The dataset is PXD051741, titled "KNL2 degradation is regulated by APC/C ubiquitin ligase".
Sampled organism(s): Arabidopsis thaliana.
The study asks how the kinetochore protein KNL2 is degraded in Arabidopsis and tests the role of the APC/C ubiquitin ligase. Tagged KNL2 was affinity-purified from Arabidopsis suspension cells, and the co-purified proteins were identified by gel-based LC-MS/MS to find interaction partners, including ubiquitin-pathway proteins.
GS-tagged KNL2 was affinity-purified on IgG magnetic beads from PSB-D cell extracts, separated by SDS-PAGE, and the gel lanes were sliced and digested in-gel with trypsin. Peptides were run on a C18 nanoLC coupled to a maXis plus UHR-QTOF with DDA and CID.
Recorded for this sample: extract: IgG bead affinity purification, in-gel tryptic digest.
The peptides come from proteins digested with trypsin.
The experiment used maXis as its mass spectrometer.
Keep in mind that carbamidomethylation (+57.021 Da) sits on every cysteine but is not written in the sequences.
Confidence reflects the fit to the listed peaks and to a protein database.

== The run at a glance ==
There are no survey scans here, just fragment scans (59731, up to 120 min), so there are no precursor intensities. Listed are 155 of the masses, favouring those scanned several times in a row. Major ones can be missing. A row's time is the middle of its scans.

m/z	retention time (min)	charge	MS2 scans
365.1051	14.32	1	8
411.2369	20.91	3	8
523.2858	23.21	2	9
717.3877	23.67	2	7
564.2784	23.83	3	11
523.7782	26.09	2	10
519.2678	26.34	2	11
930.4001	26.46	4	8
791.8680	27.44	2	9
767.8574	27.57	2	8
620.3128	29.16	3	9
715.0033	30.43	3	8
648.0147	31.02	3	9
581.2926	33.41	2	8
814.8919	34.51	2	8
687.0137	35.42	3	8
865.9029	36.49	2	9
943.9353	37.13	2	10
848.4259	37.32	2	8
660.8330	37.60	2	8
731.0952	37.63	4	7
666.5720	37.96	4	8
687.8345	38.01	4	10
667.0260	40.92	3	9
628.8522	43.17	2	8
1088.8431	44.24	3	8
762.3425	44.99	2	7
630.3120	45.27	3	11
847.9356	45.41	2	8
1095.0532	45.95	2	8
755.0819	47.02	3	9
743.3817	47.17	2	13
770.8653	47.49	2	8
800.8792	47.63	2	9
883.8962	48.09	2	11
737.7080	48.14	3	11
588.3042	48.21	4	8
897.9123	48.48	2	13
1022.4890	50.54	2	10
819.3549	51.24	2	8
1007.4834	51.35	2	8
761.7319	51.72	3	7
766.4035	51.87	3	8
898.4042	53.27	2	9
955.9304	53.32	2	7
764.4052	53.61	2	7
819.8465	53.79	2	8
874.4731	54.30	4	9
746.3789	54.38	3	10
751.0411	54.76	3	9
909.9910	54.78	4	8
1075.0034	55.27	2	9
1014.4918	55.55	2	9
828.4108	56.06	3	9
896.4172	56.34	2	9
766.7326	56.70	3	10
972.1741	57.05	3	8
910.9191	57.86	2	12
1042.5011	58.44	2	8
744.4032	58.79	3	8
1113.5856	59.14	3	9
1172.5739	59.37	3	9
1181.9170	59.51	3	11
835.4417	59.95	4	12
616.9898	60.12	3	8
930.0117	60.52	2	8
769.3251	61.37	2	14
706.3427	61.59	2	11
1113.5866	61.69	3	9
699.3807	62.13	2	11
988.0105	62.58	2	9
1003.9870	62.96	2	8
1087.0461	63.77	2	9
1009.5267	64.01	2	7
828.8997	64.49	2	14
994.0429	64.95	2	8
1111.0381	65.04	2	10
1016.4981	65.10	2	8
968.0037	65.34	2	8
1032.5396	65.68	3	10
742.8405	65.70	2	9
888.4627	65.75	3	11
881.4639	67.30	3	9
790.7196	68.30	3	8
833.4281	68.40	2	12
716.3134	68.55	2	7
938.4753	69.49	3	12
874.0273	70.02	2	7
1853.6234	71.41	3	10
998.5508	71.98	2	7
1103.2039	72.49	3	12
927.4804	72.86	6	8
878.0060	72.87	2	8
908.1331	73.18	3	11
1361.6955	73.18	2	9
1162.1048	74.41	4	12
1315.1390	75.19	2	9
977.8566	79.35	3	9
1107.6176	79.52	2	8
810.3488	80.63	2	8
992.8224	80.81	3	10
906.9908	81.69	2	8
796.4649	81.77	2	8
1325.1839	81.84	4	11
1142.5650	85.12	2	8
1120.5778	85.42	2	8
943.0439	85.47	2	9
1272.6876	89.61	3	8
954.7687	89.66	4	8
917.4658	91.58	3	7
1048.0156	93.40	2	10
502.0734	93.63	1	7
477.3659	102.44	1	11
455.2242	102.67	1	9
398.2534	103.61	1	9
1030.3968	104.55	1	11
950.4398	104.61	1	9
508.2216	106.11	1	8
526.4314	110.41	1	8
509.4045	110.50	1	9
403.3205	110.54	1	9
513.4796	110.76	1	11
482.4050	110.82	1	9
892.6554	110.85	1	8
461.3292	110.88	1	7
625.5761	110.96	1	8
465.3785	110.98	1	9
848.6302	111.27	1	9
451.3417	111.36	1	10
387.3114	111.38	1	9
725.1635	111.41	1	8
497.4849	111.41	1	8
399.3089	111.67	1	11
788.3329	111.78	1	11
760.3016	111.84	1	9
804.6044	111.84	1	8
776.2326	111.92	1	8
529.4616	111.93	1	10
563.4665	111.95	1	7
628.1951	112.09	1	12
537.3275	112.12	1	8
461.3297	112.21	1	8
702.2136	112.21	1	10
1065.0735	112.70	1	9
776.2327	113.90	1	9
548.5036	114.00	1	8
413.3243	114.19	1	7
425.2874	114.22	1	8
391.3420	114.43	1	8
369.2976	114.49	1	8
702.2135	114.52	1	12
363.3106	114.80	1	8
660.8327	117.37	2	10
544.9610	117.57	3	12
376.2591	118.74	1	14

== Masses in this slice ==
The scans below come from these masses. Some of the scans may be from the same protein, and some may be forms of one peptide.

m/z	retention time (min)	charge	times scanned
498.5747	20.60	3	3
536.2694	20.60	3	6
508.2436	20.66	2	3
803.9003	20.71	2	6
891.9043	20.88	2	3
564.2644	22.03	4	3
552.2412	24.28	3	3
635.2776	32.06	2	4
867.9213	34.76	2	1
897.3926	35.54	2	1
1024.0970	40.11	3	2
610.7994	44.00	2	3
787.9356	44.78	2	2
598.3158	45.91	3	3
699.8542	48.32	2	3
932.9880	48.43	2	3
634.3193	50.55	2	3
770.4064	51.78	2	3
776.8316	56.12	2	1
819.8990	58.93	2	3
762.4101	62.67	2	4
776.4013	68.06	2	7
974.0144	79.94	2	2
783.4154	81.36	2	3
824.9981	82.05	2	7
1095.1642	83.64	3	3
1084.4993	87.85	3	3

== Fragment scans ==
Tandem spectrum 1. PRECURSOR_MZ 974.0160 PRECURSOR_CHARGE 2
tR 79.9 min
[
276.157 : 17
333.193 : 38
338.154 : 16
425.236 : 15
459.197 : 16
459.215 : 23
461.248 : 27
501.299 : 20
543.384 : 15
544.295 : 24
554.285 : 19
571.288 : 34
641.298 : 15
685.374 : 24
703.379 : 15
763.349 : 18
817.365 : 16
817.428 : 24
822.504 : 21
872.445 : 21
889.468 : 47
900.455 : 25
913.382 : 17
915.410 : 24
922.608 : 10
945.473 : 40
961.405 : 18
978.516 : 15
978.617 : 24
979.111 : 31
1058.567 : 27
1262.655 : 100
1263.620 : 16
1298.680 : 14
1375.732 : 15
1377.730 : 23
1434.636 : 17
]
What each peak is: 333.193 [y3 +SAR], 461.248 [y4 +Q], 703.379 [y6 +EI], 817.428 [y7 +N], 945.473 [y8 +Q], 1058.567 [y9 +L], 1262.655 [y11 +GF], 1375.732 [y12 +L], 459.215 [b4], 685.374 [b6 +LL], 889.468 [b8 +GF], 554.285 [b5-H2O]
Shortlist:
  ELESLLGFLQNEIQSAR - 0.99
Protein: WPP domain-interacting tail-anchored protein 1 (WIT1, Q8L7E5)

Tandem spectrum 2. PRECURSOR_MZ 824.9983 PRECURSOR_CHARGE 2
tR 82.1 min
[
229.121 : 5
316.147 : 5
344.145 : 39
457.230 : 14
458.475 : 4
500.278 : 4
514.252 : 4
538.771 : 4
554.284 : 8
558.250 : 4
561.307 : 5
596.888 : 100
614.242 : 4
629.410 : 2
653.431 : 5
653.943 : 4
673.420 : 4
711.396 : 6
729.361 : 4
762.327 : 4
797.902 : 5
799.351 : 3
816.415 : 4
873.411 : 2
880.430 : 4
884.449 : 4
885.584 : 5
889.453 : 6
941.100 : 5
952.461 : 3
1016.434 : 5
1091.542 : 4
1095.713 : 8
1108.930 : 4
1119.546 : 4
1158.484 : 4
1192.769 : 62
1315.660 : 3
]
What each peak is: 673.420 [y6], 885.584 [y8 +IV], 1095.713 [y10 +PI], 1192.769 [y11 +P], 596.888 [y11++], 653.431 [y12++ +L], 344.145 [b3 +DDI], 457.230 [b4 +L], 554.284 [b5 +P], 316.147 [a3], 229.121 [int. DI]
Shortlist:
  DDILPPIIVLQTLAK - 0.90
Protein: Vacuolar protein-sorting-associated protein 11 homolog (VPS11, Q9SJ40)

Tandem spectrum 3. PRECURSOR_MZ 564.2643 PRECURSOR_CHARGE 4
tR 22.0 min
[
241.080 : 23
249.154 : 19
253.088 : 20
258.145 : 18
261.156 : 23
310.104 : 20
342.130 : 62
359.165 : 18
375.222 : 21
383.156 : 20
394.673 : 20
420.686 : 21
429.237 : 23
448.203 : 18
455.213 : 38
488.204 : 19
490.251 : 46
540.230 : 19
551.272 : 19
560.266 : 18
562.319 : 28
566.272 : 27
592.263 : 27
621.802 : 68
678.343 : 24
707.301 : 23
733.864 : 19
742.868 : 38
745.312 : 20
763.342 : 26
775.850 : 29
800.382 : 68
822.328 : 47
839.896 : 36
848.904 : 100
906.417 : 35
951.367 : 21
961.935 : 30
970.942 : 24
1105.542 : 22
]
What each peak is: 375.222 [y3 +VEK], 490.251 [y4 +D], 1105.542 [y9], 621.802 [y10++ +H], 678.343 [y11++ +I], 742.868 [y12++ +E], 800.382 [y13++ +D], 848.904 [y14++ +P], 566.272 [y14+++], 906.417 [y15++ +D], 970.942 [y16++ +E], 258.145 [y2-H2O], 429.237 [y7-H2O++], 733.864 [y12-H2O++], 839.896 [y14-H2O++], 961.935 [y16-H2O++], 540.230 [b5-H2O], 342.130 [int. EDP], 455.213 [int. PDEI], 707.301 [int. PDEIHD]
Shortlist:
  LAEEDPDEIHDDEKKDVEK - 0.99
Protein: Endoplasmin homolog (HSP90-7, Q9STX5)

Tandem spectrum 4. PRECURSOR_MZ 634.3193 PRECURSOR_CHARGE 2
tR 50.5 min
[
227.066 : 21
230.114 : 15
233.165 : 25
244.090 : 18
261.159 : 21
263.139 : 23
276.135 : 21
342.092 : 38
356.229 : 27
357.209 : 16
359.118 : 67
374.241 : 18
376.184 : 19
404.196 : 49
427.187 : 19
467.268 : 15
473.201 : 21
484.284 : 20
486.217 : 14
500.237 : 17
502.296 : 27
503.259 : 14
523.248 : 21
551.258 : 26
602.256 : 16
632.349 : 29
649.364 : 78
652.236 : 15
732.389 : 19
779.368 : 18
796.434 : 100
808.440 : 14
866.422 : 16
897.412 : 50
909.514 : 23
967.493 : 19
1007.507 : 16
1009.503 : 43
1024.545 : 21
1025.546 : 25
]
What each peak is: 374.241 [y3 +QVK], 502.296 [y4 +Q], 649.364 [y5 +F], 796.434 [y6 +F], 909.514 [y7 +L], 1024.545 [y8 +D], 244.090 [b2 +DQ], 359.118 [b3 +D], 356.229 [y3-H2O], 357.209 [y3-NH3], 484.284 [y4-H2O], 1007.507 [y8-NH3], 227.066 [b2-NH3], 342.092 [b3-NH3], 233.165 [int. LF-CO], 261.159 [int. LF], 276.135 [int. FQ], 376.184 [int. DLF], 503.259 [int. FQQV], 551.258 [int. FFQQ], 1025.546 [y8 M+1]
Shortlist:
  DQDLFFQQVK - 0.99
Protein: Vacuolar protein-sorting-associated protein 11 homolog (VPS11, Q9SJ40)

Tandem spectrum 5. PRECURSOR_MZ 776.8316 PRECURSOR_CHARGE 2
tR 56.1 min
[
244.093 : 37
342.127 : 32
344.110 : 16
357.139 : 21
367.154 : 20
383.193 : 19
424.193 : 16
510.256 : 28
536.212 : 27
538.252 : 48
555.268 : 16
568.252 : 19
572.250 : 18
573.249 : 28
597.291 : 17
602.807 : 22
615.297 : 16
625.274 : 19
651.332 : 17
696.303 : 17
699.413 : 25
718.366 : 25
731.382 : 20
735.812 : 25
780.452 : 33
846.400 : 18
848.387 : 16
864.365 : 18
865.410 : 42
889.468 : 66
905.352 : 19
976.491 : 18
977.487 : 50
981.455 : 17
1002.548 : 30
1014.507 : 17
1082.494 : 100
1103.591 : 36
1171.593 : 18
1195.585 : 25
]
What each peak is: no ion series assigned
Shortlist: none found

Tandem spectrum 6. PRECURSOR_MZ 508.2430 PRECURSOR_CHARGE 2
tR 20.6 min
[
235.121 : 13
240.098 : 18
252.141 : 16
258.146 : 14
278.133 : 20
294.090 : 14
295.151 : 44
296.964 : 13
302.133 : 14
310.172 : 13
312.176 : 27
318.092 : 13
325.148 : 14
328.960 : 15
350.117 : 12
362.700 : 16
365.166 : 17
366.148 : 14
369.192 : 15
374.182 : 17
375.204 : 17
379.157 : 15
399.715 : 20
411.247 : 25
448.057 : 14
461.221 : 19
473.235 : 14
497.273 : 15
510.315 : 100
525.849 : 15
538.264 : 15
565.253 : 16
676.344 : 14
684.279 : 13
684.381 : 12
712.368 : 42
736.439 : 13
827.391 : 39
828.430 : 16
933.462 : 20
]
What each peak is: 312.176 [y2 +HR], 411.247 [y3 +V], 510.315 [y4 +V], 712.368 [y6 +SD], 827.391 [y7 +D], 295.151 [y2-NH3], 302.133 [int. SDV], 318.092 [int. DSD]
Shortlist:
  STDSDVVHR - 0.99
Protein: Endoplasmin homolog (HSP90-7, Q9STX5)

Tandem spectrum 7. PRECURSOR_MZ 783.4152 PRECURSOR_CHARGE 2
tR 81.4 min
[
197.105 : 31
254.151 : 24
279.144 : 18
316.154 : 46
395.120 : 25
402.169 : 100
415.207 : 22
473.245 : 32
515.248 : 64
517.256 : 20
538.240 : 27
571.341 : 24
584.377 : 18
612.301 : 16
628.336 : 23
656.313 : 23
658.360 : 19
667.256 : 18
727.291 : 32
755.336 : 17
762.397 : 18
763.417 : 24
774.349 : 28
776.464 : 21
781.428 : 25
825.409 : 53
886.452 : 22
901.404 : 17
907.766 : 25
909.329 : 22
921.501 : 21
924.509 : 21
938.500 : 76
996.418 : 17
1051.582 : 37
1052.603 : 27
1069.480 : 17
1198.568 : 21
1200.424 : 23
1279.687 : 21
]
What each peak is: 825.409 [y7], 938.500 [y8 +I], 1051.582 [y9 +I], 1279.687 [y11 +DI], 402.169 [b3 +(+26.02)-LM(+15.99)D], 515.248 [b4 +I], 628.336 [b5 +I]
Shortlist:
  (+26.02)-LM(+15.99)DIIINSLYSNK - 0.40
Protein: Endoplasmin homolog (HSP90-7, Q9STX5), if the peptide is right

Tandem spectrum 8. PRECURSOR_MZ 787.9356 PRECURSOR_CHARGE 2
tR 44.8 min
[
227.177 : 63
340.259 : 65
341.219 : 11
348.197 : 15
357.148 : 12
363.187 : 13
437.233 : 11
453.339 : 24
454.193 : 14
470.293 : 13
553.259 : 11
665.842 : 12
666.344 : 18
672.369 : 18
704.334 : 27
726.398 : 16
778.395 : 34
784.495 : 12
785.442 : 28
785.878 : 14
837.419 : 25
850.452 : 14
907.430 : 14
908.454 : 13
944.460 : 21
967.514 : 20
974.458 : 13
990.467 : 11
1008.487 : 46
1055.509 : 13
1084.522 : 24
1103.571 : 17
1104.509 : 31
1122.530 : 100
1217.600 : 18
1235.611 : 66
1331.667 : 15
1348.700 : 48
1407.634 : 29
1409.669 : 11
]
What each peak is: 363.187 [y3 +SEK], 778.395 [y7], 907.430 [y8 +E], 1008.487 [y9 +T], 1122.530 [y10 +N], 1235.611 [y11 +L], 1348.700 [y12 +L], 227.177 [b2 +LI], 340.259 [b3 +L], 453.339 [b4 +L], 990.467 [y9-H2O], 1104.509 [y10-H2O], 553.259 [y10-NH3++], 1217.600 [y11-H2O], 1331.667 [y12-NH3], 665.842 [y12-H2O++], 666.344 [y12-NH3++], 341.219 [int. LLN]
Shortlist:
  LILLNTENSTLSEK - 0.99
Protein: WPP domain-interacting tail-anchored protein 1 (WIT1, Q8L7E5)

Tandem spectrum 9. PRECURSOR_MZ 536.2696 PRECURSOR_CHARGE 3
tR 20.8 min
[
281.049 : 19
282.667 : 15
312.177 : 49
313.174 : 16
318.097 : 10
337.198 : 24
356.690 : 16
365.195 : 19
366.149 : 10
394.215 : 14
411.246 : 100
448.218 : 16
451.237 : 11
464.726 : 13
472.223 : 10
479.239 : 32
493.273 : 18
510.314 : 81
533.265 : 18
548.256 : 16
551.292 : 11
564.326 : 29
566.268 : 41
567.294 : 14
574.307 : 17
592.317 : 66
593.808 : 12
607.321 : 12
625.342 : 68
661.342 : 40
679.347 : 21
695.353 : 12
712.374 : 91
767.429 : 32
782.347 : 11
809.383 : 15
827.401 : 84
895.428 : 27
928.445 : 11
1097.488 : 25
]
Compared with scan 6, the neutral mass is about 591.32 Da heavier. Recurring here: that scan's y2, y3, y4, y6 and y7.
What each peak is: 312.177 [y2 +HR], 411.246 [y3 +V], 510.314 [y4 +V], 625.342 [y5 +D], 313.174 [y5++], 712.374 [y6 +S], 356.690 [y6++], 827.401 [y7 +D], 928.445 [y8 +T], 464.726 [y8++], 365.195 [b4], 479.239 [b6 +GG], 592.317 [b7 +L], 679.347 [b8 +S], 895.428 [b10 +TD], 448.218 [b10++], 1097.488 [b12 +SD], 394.215 [y3-NH3], 695.353 [y6-NH3], 809.383 [y7-H2O], 574.307 [b7-H2O], 661.342 [b8-H2O], 337.198 [a4], 564.326 [a7]
Shortlist:
  IGGHGGLSTDSDVVHR - 0.99
Protein: Endoplasmin homolog (HSP90-7, Q9STX5)

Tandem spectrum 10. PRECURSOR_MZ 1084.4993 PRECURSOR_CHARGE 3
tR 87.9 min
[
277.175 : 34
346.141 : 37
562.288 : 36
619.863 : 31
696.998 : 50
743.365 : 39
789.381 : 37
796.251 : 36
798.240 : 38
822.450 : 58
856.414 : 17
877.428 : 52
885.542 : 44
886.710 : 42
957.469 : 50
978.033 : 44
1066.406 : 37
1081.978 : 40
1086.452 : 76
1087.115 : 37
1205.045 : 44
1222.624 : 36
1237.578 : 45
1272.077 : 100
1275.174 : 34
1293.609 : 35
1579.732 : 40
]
What each peak is: 1272.077 [y20++], 562.288 [b5], 856.414 [b7 +FF], 957.469 [b8 +T], 1081.978 [y17-NH3++]
Shortlist:
  GYEVIFFTDPVDEYLMQYLMDYEDKK - 0.60
Protein: Endoplasmin homolog (HSP90-7, Q9STX5), if the peptide is right

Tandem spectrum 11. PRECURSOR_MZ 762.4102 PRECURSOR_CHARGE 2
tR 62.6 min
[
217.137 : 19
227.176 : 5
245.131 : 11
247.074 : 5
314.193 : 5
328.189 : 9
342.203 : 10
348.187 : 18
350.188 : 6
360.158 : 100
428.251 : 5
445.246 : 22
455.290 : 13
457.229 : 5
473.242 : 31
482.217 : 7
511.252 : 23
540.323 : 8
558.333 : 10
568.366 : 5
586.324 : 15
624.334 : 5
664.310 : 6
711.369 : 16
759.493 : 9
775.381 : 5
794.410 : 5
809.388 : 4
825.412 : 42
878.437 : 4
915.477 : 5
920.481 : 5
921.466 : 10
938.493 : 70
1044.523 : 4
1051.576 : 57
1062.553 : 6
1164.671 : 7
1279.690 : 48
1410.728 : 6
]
What each peak is: 348.187 [y3 +SNK], 511.252 [y4 +Y], 624.334 [y5 +L], 711.369 [y6 +S], 825.412 [y7 +N], 938.493 [y8 +I], 1051.576 [y9 +I], 1164.671 [y10 +I], 1279.690 [y11 +D], 1410.728 [y12 +M], 245.131 [b2 +LM], 360.158 [b3 +D], 473.242 [b4 +I], 586.324 [b5 +I], 920.481 [y8-H2O], 921.466 [y8-NH3], 217.137 [a2], 445.246 [a4], 558.333 [a5], 227.176 [int. II], 247.074 [int. MD], 342.203 [int. DII], 428.251 [int. IINS]
Shortlist:
  LMDIIINSLYSNK - 0.99
Protein: Endoplasmin homolog (HSP90-7, Q9STX5)

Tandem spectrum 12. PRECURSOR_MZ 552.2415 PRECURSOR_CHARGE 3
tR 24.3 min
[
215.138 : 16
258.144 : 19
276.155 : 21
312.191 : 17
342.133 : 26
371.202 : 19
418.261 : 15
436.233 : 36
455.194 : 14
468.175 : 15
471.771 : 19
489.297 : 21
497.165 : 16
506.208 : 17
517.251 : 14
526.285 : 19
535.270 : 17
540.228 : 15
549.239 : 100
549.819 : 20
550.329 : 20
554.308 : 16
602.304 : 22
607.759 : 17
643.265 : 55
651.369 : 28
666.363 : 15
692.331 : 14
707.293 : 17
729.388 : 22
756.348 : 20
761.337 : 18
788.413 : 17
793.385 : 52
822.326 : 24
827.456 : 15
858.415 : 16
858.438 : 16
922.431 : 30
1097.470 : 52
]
What each peak is: 276.155 [y2 +EK], 506.208 [y4 +DD], 643.265 [y5 +H], 756.348 [y6 +I], 1097.470 [y9 +PDE], 549.239 [y9++], 258.144 [y2-H2O], 540.228 [b5-H2O], 497.165 [int. HDDE], 707.293 [int. PDEIHD]
Shortlist:
  LAEEDPDEIHDDEK - 0.90
Protein: Endoplasmin homolog (HSP90-7, Q9STX5)

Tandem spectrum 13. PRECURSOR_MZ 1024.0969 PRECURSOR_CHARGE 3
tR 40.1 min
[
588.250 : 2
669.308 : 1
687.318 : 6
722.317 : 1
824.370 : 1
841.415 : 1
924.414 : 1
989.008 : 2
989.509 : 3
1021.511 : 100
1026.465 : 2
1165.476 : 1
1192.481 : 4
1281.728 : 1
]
What each peak is: 722.317 [y6], 924.414 [y8 +TT], 1192.481 [y21++], 588.250 [b5], 687.318 [b6 +V], 669.308 [b6-H2O]
Shortlist:
  EVETEVPVEEDESADEETETTSTEEEK - 0.60
Protein: Endoplasmin homolog (HSP90-7, Q9STX5), if the peptide is right

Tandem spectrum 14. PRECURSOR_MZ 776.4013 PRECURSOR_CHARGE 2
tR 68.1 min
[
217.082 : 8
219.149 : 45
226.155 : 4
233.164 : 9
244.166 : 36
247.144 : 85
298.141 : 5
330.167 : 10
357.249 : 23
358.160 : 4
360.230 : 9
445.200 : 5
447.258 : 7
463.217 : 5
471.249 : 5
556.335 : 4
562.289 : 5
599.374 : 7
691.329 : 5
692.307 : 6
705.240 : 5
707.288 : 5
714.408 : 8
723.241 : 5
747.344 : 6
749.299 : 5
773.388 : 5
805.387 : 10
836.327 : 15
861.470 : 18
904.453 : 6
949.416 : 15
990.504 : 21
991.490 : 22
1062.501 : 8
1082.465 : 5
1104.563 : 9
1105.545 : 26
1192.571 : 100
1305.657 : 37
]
What each peak is: 244.166 [y2 +PK], 357.249 [y3 +L], 599.374 [y5 +EL], 714.408 [y6 +D], 861.470 [y7 +F], 990.504 [y8 +E], 1105.545 [y9 +D], 1192.571 [y10 +S], 1305.657 [y11 +I], 247.144 [b2 +VF], 360.230 [b3 +I], 447.258 [b4 +S], 562.289 [b5 +D], 691.329 [b6 +E], 1082.465 [b9 +FDE], 226.155 [y2-H2O], 219.149 [a2], 358.160 [int. DEL], 463.217 [int. FISD]
Shortlist:
  VFISDEFDELLPK - 0.99
Protein: Endoplasmin homolog (HSP90-7, Q9STX5)

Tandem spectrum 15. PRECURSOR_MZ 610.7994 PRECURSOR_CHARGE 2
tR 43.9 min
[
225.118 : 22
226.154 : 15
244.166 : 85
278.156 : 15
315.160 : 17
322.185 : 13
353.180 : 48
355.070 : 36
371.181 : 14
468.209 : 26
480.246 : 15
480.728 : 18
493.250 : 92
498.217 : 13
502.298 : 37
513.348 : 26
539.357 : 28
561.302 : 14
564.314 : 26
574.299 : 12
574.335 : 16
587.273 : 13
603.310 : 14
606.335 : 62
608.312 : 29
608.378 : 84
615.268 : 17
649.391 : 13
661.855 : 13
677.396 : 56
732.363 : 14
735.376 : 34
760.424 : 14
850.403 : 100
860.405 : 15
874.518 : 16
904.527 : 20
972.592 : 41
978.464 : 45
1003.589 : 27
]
What each peak is: 322.185 [y2 +FR], 493.250 [y4 +GN], 606.335 [y5 +L], 735.376 [y6 +E], 850.403 [y7 +D], 978.464 [y8 +Q], 480.728 [y8-H2O++], 353.180 [b3-H2O], 468.209 [b4-H2O]
Shortlist:
  ELQDELGNFR - 0.99
Protein: WPP domain-interacting tail-anchored protein 1 (WIT1, Q8L7E5)

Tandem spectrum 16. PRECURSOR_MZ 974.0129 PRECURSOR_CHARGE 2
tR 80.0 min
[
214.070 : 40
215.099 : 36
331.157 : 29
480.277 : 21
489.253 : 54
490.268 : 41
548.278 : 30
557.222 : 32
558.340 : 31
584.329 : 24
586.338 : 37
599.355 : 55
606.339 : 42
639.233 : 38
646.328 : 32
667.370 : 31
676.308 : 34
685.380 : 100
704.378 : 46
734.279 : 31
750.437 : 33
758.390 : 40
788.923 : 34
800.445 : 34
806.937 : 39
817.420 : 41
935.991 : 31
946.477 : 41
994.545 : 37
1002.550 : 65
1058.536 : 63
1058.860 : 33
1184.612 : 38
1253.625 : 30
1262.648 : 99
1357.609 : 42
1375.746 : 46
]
The same precursor as scan 1 and at about the same time. Shared peaks include scan 1's b6, y7, y11 and y12.
What each peak is: 817.420 [y7], 1262.648 [y11], 1375.746 [y12 +L], 685.380 [b6], 1002.550 [b9 +GFL], 667.370 [b6-H2O]
Shortlist:
  ELESLLGFLQNEIQSAR - 0.90
Protein: WPP domain-interacting tail-anchored protein 1 (WIT1, Q8L7E5)

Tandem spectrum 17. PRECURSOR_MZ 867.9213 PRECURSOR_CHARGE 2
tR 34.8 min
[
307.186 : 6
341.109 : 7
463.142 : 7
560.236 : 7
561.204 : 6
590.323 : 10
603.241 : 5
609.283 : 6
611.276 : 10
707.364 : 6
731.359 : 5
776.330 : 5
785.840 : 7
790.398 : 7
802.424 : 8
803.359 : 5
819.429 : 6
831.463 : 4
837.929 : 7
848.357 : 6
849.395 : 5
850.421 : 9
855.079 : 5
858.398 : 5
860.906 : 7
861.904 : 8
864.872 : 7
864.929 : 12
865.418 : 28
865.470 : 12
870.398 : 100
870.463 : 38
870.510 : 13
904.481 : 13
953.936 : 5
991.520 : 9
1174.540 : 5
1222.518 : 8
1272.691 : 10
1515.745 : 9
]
What each peak is: 590.323 [y6], 904.481 [y9 +TNV], 991.520 [y10 +S], 1272.691 [y13 +PLA], 463.142 [b4], 609.283 [b6-CH4SO]
Shortlist:
  AM(+15.99)DEPLASTNVGATVSR - 0.90
Protein: RecQ-mediated genome instability protein 1 (RMI1, Q5XUX6)

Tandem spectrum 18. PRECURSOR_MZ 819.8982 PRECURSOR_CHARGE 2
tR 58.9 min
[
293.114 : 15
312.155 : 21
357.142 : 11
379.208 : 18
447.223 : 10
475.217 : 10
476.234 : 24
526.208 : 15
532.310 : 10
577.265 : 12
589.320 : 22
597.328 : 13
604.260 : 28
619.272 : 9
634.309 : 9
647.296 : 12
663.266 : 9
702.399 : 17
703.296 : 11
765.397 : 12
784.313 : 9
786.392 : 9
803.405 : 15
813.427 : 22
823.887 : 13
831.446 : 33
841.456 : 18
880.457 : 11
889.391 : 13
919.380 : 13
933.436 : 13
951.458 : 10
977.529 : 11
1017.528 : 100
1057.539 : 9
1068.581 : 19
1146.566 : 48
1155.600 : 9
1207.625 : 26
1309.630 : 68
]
What each peak is: 476.234 [y4], 589.320 [y5 +L], 702.399 [y6 +L], 831.446 [y7 +E], 1017.528 [y8 +W], 1146.566 [y9 +E], 1309.630 [y10 +Y], 813.427 [y7-H2O], 312.155 [b3-H2O], 475.217 [b4-H2O], 604.260 [b5-H2O], 919.380 [b7-H2O], 293.114 [int. YE]
Shortlist:
  ETVYEWELLN(+0.98)DVK - 0.95
Protein: Endoplasmin homolog (HSP90-7, Q9STX5)

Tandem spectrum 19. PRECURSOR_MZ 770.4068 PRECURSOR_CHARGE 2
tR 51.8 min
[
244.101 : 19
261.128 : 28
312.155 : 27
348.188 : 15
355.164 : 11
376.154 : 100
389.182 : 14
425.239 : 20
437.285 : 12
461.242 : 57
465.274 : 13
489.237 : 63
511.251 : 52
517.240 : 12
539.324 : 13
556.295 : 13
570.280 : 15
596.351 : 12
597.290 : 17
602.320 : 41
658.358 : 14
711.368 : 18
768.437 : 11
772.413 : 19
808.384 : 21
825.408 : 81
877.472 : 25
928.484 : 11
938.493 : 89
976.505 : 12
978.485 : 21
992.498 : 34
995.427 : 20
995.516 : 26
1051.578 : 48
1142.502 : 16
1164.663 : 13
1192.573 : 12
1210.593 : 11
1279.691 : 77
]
Against scan 11, the neutral mass is about 15.99 Da heavier. Recurring here: that scan's y3, y4, y6, y7, y8, y9, y10 and y11. Moved by the same mass: scan 11's b2 to 261.128, b3 to 376.154, b4 to 489.237, b5 to 602.320.
What each peak is: 348.188 [y3 +SNK], 511.251 [y4 +Y], 711.368 [y6 +SL], 825.408 [y7 +N], 938.493 [y8 +I], 1051.578 [y9 +I], 1164.663 [y10 +I], 1279.691 [y11 +D], 261.128 [b2 +LM(+15.99)], 376.154 [b3 +D], 489.237 [b4 +I], 602.320 [b5 +I], 808.384 [y7-NH3], 461.242 [y8-NH3++], 312.155 [b3-CH4SO], 425.239 [b4-CH4SO]
Shortlist:
  LM(+15.99)DIIINSLYSNK - 0.99
Protein: Endoplasmin homolog (HSP90-7, Q9STX5)

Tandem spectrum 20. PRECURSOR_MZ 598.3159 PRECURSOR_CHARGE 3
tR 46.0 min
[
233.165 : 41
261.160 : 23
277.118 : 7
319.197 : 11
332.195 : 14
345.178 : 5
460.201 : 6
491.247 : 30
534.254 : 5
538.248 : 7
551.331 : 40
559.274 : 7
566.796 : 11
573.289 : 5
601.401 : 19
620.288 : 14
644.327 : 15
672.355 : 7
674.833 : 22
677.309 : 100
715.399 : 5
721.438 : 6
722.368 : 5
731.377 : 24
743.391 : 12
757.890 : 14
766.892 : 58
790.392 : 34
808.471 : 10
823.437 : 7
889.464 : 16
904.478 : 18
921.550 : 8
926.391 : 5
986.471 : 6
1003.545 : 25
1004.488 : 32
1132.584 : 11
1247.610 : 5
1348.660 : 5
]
What each peak is: 319.197 [y3 +TAK], 491.247 [y5 +GD], 620.288 [y6 +E], 677.309 [y7 +G], 790.392 [y8 +L], 889.464 [y9 +V], 1004.488 [y10 +D], 1132.584 [y11 +K], 566.796 [y11++], 1247.610 [y12 +D], 1348.660 [y13 +T], 674.833 [y13++], 731.377 [y14++ +L], 766.892 [y15++ +A], 823.437 [y16++ +L], 261.160 [b2 +FL], 332.195 [b3 +A], 904.478 [b8], 1003.545 [b9 +V], 986.471 [y10-H2O], 722.368 [y14-H2O++], 757.890 [y15-H2O++], 233.165 [a2], 345.178 [int. TDK], 460.201 [int. TDKD]
Shortlist:
  FLALTDKDVLGEGDTAK - 0.99
Protein: Endoplasmin homolog (HSP90-7, Q9STX5)

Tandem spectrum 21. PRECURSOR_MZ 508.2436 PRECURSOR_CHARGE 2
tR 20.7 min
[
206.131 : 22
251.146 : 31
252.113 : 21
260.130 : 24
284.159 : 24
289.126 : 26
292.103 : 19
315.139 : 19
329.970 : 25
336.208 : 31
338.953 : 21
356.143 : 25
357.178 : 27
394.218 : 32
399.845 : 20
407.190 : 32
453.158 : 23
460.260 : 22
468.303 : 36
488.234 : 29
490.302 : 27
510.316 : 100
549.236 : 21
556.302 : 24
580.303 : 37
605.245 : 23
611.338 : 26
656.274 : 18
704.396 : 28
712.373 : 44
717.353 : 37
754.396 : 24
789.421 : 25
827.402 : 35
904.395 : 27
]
The same precursor as scan 6 and at about the same time. Recurring here: that scan's y4, y6 and y7.
What each peak is: 510.316 [y4], 712.373 [y6 +SD], 827.402 [y7 +D], 605.245 [b6], 394.218 [y3-NH3]
Shortlist:
  STDSDVVHR - 0.98
Protein: Endoplasmin homolog (HSP90-7, Q9STX5)

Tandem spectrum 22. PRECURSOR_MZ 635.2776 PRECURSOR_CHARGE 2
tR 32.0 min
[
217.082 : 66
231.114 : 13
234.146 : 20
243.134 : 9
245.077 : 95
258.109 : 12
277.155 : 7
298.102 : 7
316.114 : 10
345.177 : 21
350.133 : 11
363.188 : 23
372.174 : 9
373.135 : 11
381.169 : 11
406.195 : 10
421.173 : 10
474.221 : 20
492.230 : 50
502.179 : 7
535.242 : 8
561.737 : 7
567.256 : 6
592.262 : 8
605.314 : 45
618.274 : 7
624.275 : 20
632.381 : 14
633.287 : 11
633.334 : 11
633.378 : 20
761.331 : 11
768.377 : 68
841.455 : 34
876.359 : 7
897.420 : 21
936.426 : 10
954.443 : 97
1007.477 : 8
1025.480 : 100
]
What each peak is: 234.146 [y2 +SK], 363.188 [y3 +E], 492.230 [y4 +E], 605.314 [y5 +L], 768.377 [y6 +Y], 897.420 [y7 +E], 954.443 [y8 +G], 1025.480 [y9 +A], 245.077 [b2 +DE], 316.114 [b3 +A], 373.135 [b4 +G], 502.179 [b5 +E], 345.177 [y3-H2O], 474.221 [y4-H2O], 936.426 [y8-H2O], 1007.477 [y9-H2O], 298.102 [b3-H2O], 217.082 [a2], 243.134 [int. LE], 258.109 [int. EAG], 277.155 [int. YL], 350.133 [int. GEY], 372.174 [int. LEE], 406.195 [int. EYL], 421.173 [int. AGEY], 535.242 [int. EYLE]
Shortlist:
  DEAGEYLEESK - 0.99
Protein: Endoplasmin homolog (HSP90-7, Q9STX5)

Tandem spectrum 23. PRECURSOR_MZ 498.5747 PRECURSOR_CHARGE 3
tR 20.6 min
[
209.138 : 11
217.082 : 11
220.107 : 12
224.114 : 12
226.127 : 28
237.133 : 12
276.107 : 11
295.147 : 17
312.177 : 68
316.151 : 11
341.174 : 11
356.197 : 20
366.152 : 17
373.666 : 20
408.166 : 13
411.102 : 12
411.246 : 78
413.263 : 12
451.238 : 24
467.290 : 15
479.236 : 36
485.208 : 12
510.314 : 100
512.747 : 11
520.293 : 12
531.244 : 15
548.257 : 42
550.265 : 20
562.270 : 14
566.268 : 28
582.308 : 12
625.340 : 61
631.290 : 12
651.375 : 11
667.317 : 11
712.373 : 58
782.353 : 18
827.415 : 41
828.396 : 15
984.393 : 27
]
Against scan 9, this peptide measures about 113.08 Da lighter. Shared peaks include scan 9's y2, y3, y4, y5 and y6. Shifted by that mass: that scan's b6 to 366.152 (b5 here), b7 to 479.236 (b6 here), b8 to 566.268 (b7 here), b12 to 984.393 (b11 here).
What each peak is: 312.177 [y2 +HR], 411.246 [y3 +V], 510.314 [y4 +V], 625.340 [y5 +D], 712.373 [y6 +S], 366.152 [b5], 479.236 [b6 +L], 566.268 [b7 +S], 667.317 [b8 +T], 984.393 [b11 +DSD], 295.147 [y2-NH3], 548.257 [b7-H2O], 224.114 [a3], 451.238 [a6], 209.138 [int. VH-CO], 217.082 [int. TD], 237.133 [int. VH]
Shortlist:
  GGHGGLSTDSDVVHR - 0.99
Protein: Endoplasmin homolog (HSP90-7, Q9STX5)

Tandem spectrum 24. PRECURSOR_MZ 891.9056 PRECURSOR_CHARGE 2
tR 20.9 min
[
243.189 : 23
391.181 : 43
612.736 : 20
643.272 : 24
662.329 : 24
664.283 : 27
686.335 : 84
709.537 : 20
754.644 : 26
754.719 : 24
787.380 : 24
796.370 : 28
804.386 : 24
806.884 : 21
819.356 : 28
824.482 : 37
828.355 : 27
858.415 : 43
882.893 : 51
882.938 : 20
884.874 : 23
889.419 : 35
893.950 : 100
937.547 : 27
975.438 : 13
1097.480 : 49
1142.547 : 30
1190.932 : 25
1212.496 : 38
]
What each peak is: 391.181 [y3 +DEK], 643.272 [y5 +HD], 1097.480 [y9], 1212.496 [y10 +D], 686.335 [b6], 819.356 [y14-NH3++], 882.893 [prec-H2O++]
Shortlist:
  KLAEEDPDEIHDDEK - 0.90
Protein: Endoplasmin homolog (HSP90-7, Q9STX5)

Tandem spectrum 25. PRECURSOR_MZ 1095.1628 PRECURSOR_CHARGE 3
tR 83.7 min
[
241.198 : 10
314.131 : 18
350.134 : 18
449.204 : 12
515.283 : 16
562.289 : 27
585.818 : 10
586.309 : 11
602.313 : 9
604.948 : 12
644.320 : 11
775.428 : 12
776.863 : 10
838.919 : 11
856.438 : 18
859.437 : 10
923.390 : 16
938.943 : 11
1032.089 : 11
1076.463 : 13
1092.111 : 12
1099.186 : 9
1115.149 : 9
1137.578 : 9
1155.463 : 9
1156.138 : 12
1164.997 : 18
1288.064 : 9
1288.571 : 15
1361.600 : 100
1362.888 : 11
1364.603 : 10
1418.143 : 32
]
What each peak is: 1288.064 [y20++], 1361.600 [y21++ +F], 1418.143 [y22++ +I], 350.134 [b3 +GYE], 449.204 [b4 +V], 562.289 [b5 +I], 1288.571 [y20++ M+1]
Shortlist:
  GYEVIFFTDPVDEYLM(+15.99)QYLM(+15.99)DYEDKK - 0.60
Protein: Endoplasmin homolog (HSP90-7, Q9STX5), if the peptide is right

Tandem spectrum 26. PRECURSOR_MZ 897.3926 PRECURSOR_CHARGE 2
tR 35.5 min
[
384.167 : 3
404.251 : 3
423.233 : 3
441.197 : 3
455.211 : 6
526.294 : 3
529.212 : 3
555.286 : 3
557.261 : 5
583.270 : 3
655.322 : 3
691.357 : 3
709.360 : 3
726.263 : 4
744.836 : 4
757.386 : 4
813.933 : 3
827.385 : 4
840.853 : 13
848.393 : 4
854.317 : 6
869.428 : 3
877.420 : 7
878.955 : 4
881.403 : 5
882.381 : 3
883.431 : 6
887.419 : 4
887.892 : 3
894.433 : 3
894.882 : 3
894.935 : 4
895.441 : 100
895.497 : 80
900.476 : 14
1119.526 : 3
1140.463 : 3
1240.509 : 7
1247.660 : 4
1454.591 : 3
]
What each peak is: 726.263 [y6], 854.317 [y7 +Q], 1240.509 [y11], 1454.591 [y13 +DV], 840.853 [y15++ +PE], 455.211 [b4], 655.322 [b6 +VT], 827.385 [b8 +GD]
Shortlist:
  IPEDVTGDIQCCSSGR - 0.90
Protein: Vacuolar protein-sorting-associated protein 11 homolog (VPS11, Q9SJ40)

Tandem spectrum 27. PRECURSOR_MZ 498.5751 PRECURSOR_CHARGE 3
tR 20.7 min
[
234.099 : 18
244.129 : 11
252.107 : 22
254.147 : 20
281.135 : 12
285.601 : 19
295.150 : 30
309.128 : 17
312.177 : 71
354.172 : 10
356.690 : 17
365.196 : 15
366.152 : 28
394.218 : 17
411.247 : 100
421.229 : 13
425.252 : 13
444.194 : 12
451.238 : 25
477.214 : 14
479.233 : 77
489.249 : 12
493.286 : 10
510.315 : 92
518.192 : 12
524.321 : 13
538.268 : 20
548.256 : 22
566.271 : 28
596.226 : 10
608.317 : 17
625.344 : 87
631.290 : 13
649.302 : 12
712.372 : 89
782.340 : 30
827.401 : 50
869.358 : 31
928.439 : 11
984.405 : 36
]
Same precursor as scan 23 and at about the same time. Shared peaks include scan 23's b6, b7, b11, y2, y3, y4, y5 and y6.
What each peak is: 312.177 [y2 +HR], 411.247 [y3 +V], 510.315 [y4 +V], 625.344 [y5 +D], 712.372 [y6 +S], 356.690 [y6++], 827.401 [y7 +D], 928.439 [y8 +T], 252.107 [b3 +GGH], 309.128 [b4 +G], 366.152 [b5 +G], 479.233 [b6 +L], 566.271 [b7 +S], 782.340 [b9 +TD], 869.358 [b10 +S], 984.405 [b11 +D], 295.150 [y2-NH3], 394.218 [y3-NH3], 493.286 [y4-NH3], 608.317 [y5-NH3], 234.099 [b3-H2O], 548.256 [b7-H2O], 649.302 [b8-H2O], 281.135 [a4], 451.238 [a6], 538.268 [a7]
Shortlist:
  GGHGGLSTDSDVVHR - 0.99
Protein: Endoplasmin homolog (HSP90-7, Q9STX5)

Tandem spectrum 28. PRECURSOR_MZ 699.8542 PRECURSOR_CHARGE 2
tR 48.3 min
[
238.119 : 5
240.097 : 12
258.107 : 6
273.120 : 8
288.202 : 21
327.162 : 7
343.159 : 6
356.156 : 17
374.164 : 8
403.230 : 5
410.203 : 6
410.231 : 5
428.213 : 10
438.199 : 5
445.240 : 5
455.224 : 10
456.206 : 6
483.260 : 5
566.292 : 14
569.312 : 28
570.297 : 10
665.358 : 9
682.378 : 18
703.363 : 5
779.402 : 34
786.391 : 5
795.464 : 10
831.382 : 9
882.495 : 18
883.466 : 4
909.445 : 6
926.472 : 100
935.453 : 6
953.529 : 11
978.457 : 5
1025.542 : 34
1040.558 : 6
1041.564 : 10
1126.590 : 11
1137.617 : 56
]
What each peak is: 288.202 [y2 +LR], 403.230 [y3 +D], 566.292 [y4 +Y], 665.358 [y5 +V], 779.402 [y6 +N], 926.472 [y7 +F], 1025.542 [y8 +V], 1126.590 [y9 +T], 273.120 [b3 +TGN], 374.164 [b4 +T], 909.445 [y7-NH3], 356.156 [b4-H2O], 455.224 [b5-H2O], 456.206 [b5-NH3], 978.457 [b9-H2O]
Shortlist:
  TGNTVFNVYDLR - 0.99
Protein: Vacuolar protein-sorting-associated protein 11 homolog (VPS11, Q9SJ40)

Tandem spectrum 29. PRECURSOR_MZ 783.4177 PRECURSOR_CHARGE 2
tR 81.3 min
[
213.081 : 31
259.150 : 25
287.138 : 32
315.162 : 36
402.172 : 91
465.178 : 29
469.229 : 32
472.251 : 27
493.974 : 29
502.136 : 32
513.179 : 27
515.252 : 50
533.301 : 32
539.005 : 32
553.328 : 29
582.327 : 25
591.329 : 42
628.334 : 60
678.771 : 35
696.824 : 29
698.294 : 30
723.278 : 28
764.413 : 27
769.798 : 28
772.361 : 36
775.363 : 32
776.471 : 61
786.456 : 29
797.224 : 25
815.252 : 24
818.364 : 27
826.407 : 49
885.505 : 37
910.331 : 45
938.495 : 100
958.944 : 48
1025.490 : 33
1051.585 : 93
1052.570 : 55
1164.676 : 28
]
What each peak is: 938.495 [y8], 1051.585 [y9 +I], 1164.676 [y10 +I], 287.138 [b2 +(+42.01)-LM], 402.172 [b3 +D], 515.252 [b4 +I], 628.334 [b5 +I], 259.150 [a2]
Shortlist:
  (+42.01)-LMDIIINSLYSNK - 0.40
Protein: Endoplasmin homolog (HSP90-7, Q9STX5), if the peptide is right

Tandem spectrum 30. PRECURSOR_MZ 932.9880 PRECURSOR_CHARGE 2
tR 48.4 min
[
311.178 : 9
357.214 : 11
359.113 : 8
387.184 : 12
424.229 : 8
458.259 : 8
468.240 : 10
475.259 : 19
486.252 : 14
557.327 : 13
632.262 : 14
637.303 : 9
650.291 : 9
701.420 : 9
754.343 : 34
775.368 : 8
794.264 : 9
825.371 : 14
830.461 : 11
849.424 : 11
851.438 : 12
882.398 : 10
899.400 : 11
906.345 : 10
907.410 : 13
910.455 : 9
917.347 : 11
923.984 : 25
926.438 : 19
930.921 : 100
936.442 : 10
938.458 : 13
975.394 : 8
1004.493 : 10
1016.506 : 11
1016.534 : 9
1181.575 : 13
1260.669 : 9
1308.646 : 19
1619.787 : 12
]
What each peak is: 475.259 [y4], 701.420 [y6 +LL], 830.461 [y7 +E], 1016.534 [y8 +W], 1308.646 [y10 +YE], 357.214 [b3 +VKE], 458.259 [b4 +T], 557.327 [b5 +V], 849.424 [b7 +YE], 1619.787 [b13], 923.984 [prec-H2O++]
Shortlist:
  VKETVYEWELLNDVK - 0.99
Protein: Endoplasmin homolog (HSP90-7, Q9STX5)

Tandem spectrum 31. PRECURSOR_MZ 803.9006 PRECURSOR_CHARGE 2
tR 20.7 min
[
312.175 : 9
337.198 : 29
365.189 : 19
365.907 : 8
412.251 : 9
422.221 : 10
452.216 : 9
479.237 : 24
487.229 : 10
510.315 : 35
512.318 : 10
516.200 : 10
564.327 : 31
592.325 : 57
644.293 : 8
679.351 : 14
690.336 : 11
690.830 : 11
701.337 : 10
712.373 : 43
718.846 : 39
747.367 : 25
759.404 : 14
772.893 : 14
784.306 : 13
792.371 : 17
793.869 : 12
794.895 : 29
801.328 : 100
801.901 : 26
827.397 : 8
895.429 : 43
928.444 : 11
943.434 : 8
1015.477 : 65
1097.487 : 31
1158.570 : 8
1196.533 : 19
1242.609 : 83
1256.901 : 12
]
The same neutral mass as scan 9, at another charge and at about the same time. Shared peaks include scan 9's b8, b10, b12, y2, y4, y6, y7 and y8.
What each peak is: 312.175 [y2 +HR], 510.315 [y4 +VV], 712.373 [y6 +SD], 827.397 [y7 +D], 928.444 [y8 +T], 1015.477 [y9 +S], 1242.609 [y12 +GGL], 690.336 [y13++ +H], 718.846 [y14++ +G], 747.367 [y15++ +G], 365.189 [b4], 422.221 [b5 +G], 479.237 [b6 +G], 592.325 [b7 +L], 679.351 [b8 +S], 895.429 [b10 +TD], 1097.487 [b12 +SD], 1196.533 [b13 +V], 337.198 [a4], 564.327 [a7], 794.895 [prec-H2O++]
Shortlist:
  IGGHGGLSTDSDVVHR - 0.99
Protein: Endoplasmin homolog (HSP90-7, Q9STX5)

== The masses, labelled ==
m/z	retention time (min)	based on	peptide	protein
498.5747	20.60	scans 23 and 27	GGHGGLSTDSDVVHR	HSP90-7
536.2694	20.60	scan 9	IGGHGGLSTDSDVVHR	HSP90-7
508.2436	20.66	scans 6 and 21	STDSDVVHR	HSP90-7
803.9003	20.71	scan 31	IGGHGGLSTDSDVVHR	HSP90-7
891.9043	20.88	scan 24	KLAEEDPDEIHDDEK	HSP90-7
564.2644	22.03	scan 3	LAEEDPDEIHDDEKKDVEK	HSP90-7
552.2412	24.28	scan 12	LAEEDPDEIHDDEK	HSP90-7
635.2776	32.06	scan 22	DEAGEYLEESK	HSP90-7
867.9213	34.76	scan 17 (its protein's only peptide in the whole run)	AM(+15.99)DEPLASTNVGATVSR	RMI1 (rests on one peptide)
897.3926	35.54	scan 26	IPEDVTGDIQCCSSGR	VPS11
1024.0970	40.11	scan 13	EVETEVPVEEDESADEETETTSTEEEK (uncertain)	HSP90-7, if the peptide is right
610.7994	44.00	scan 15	ELQDELGNFR	WIT1
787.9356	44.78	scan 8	LILLNTENSTLSEK	WIT1
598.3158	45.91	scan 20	FLALTDKDVLGEGDTAK	HSP90-7
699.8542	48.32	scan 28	TGNTVFNVYDLR	VPS11
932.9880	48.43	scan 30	VKETVYEWELLNDVK	HSP90-7
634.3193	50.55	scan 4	DQDLFFQQVK	VPS11
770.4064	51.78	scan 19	LM(+15.99)DIIINSLYSNK	HSP90-7
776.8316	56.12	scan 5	unknown	-
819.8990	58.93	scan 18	ETVYEWELLN(+0.98)DVK	HSP90-7
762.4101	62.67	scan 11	LMDIIINSLYSNK	HSP90-7
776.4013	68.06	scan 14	VFISDEFDELLPK	HSP90-7
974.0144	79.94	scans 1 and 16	ELESLLGFLQNEIQSAR	WIT1
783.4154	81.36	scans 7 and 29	(+26.02)-LM(+15.99)DIIINSLYSNK (only a guess)	HSP90-7, if the peptide is right
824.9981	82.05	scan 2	DDILPPIIVLQTLAK	VPS11
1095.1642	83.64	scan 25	GYEVIFFTDPVDEYLM(+15.99)QYLM(+15.99)DYEDKK (uncertain)	HSP90-7, if the peptide is right
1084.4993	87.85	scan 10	GYEVIFFTDPVDEYLMQYLMDYEDKK (uncertain)	HSP90-7, if the peptide is right

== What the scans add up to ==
- Scans 1, 8, 15 and 16: 3 peptides of WPP domain-interacting tail-anchored protein 1 (WIT1, Q8L7E5). These scans cover residues 127-143, 373-386 and 449-458 of its 703 residues.
- Scans 2, 4, 26 and 28: 4 peptides of Vacuolar protein-sorting-associated protein 11 homolog (VPS11, Q9SJ40). These scans cover residues 18-33, 280-291, 768-782 and 897-906 of its 932 residues.
- Scans 3, 6, 9, 11, 12, 14, 18, 19, 20, 21, 22, 23, 24, 27, 30 and 31: 12 peptides of Endoplasmin homolog (HSP90-7, Q9STX5). These scans cover residues 47-62, 88-100, 120-136, 254-264, 331-345, 423-435 and 481-500 of its 823 residues. Scans 7, 10, 13, 25 and 29 may belong here too.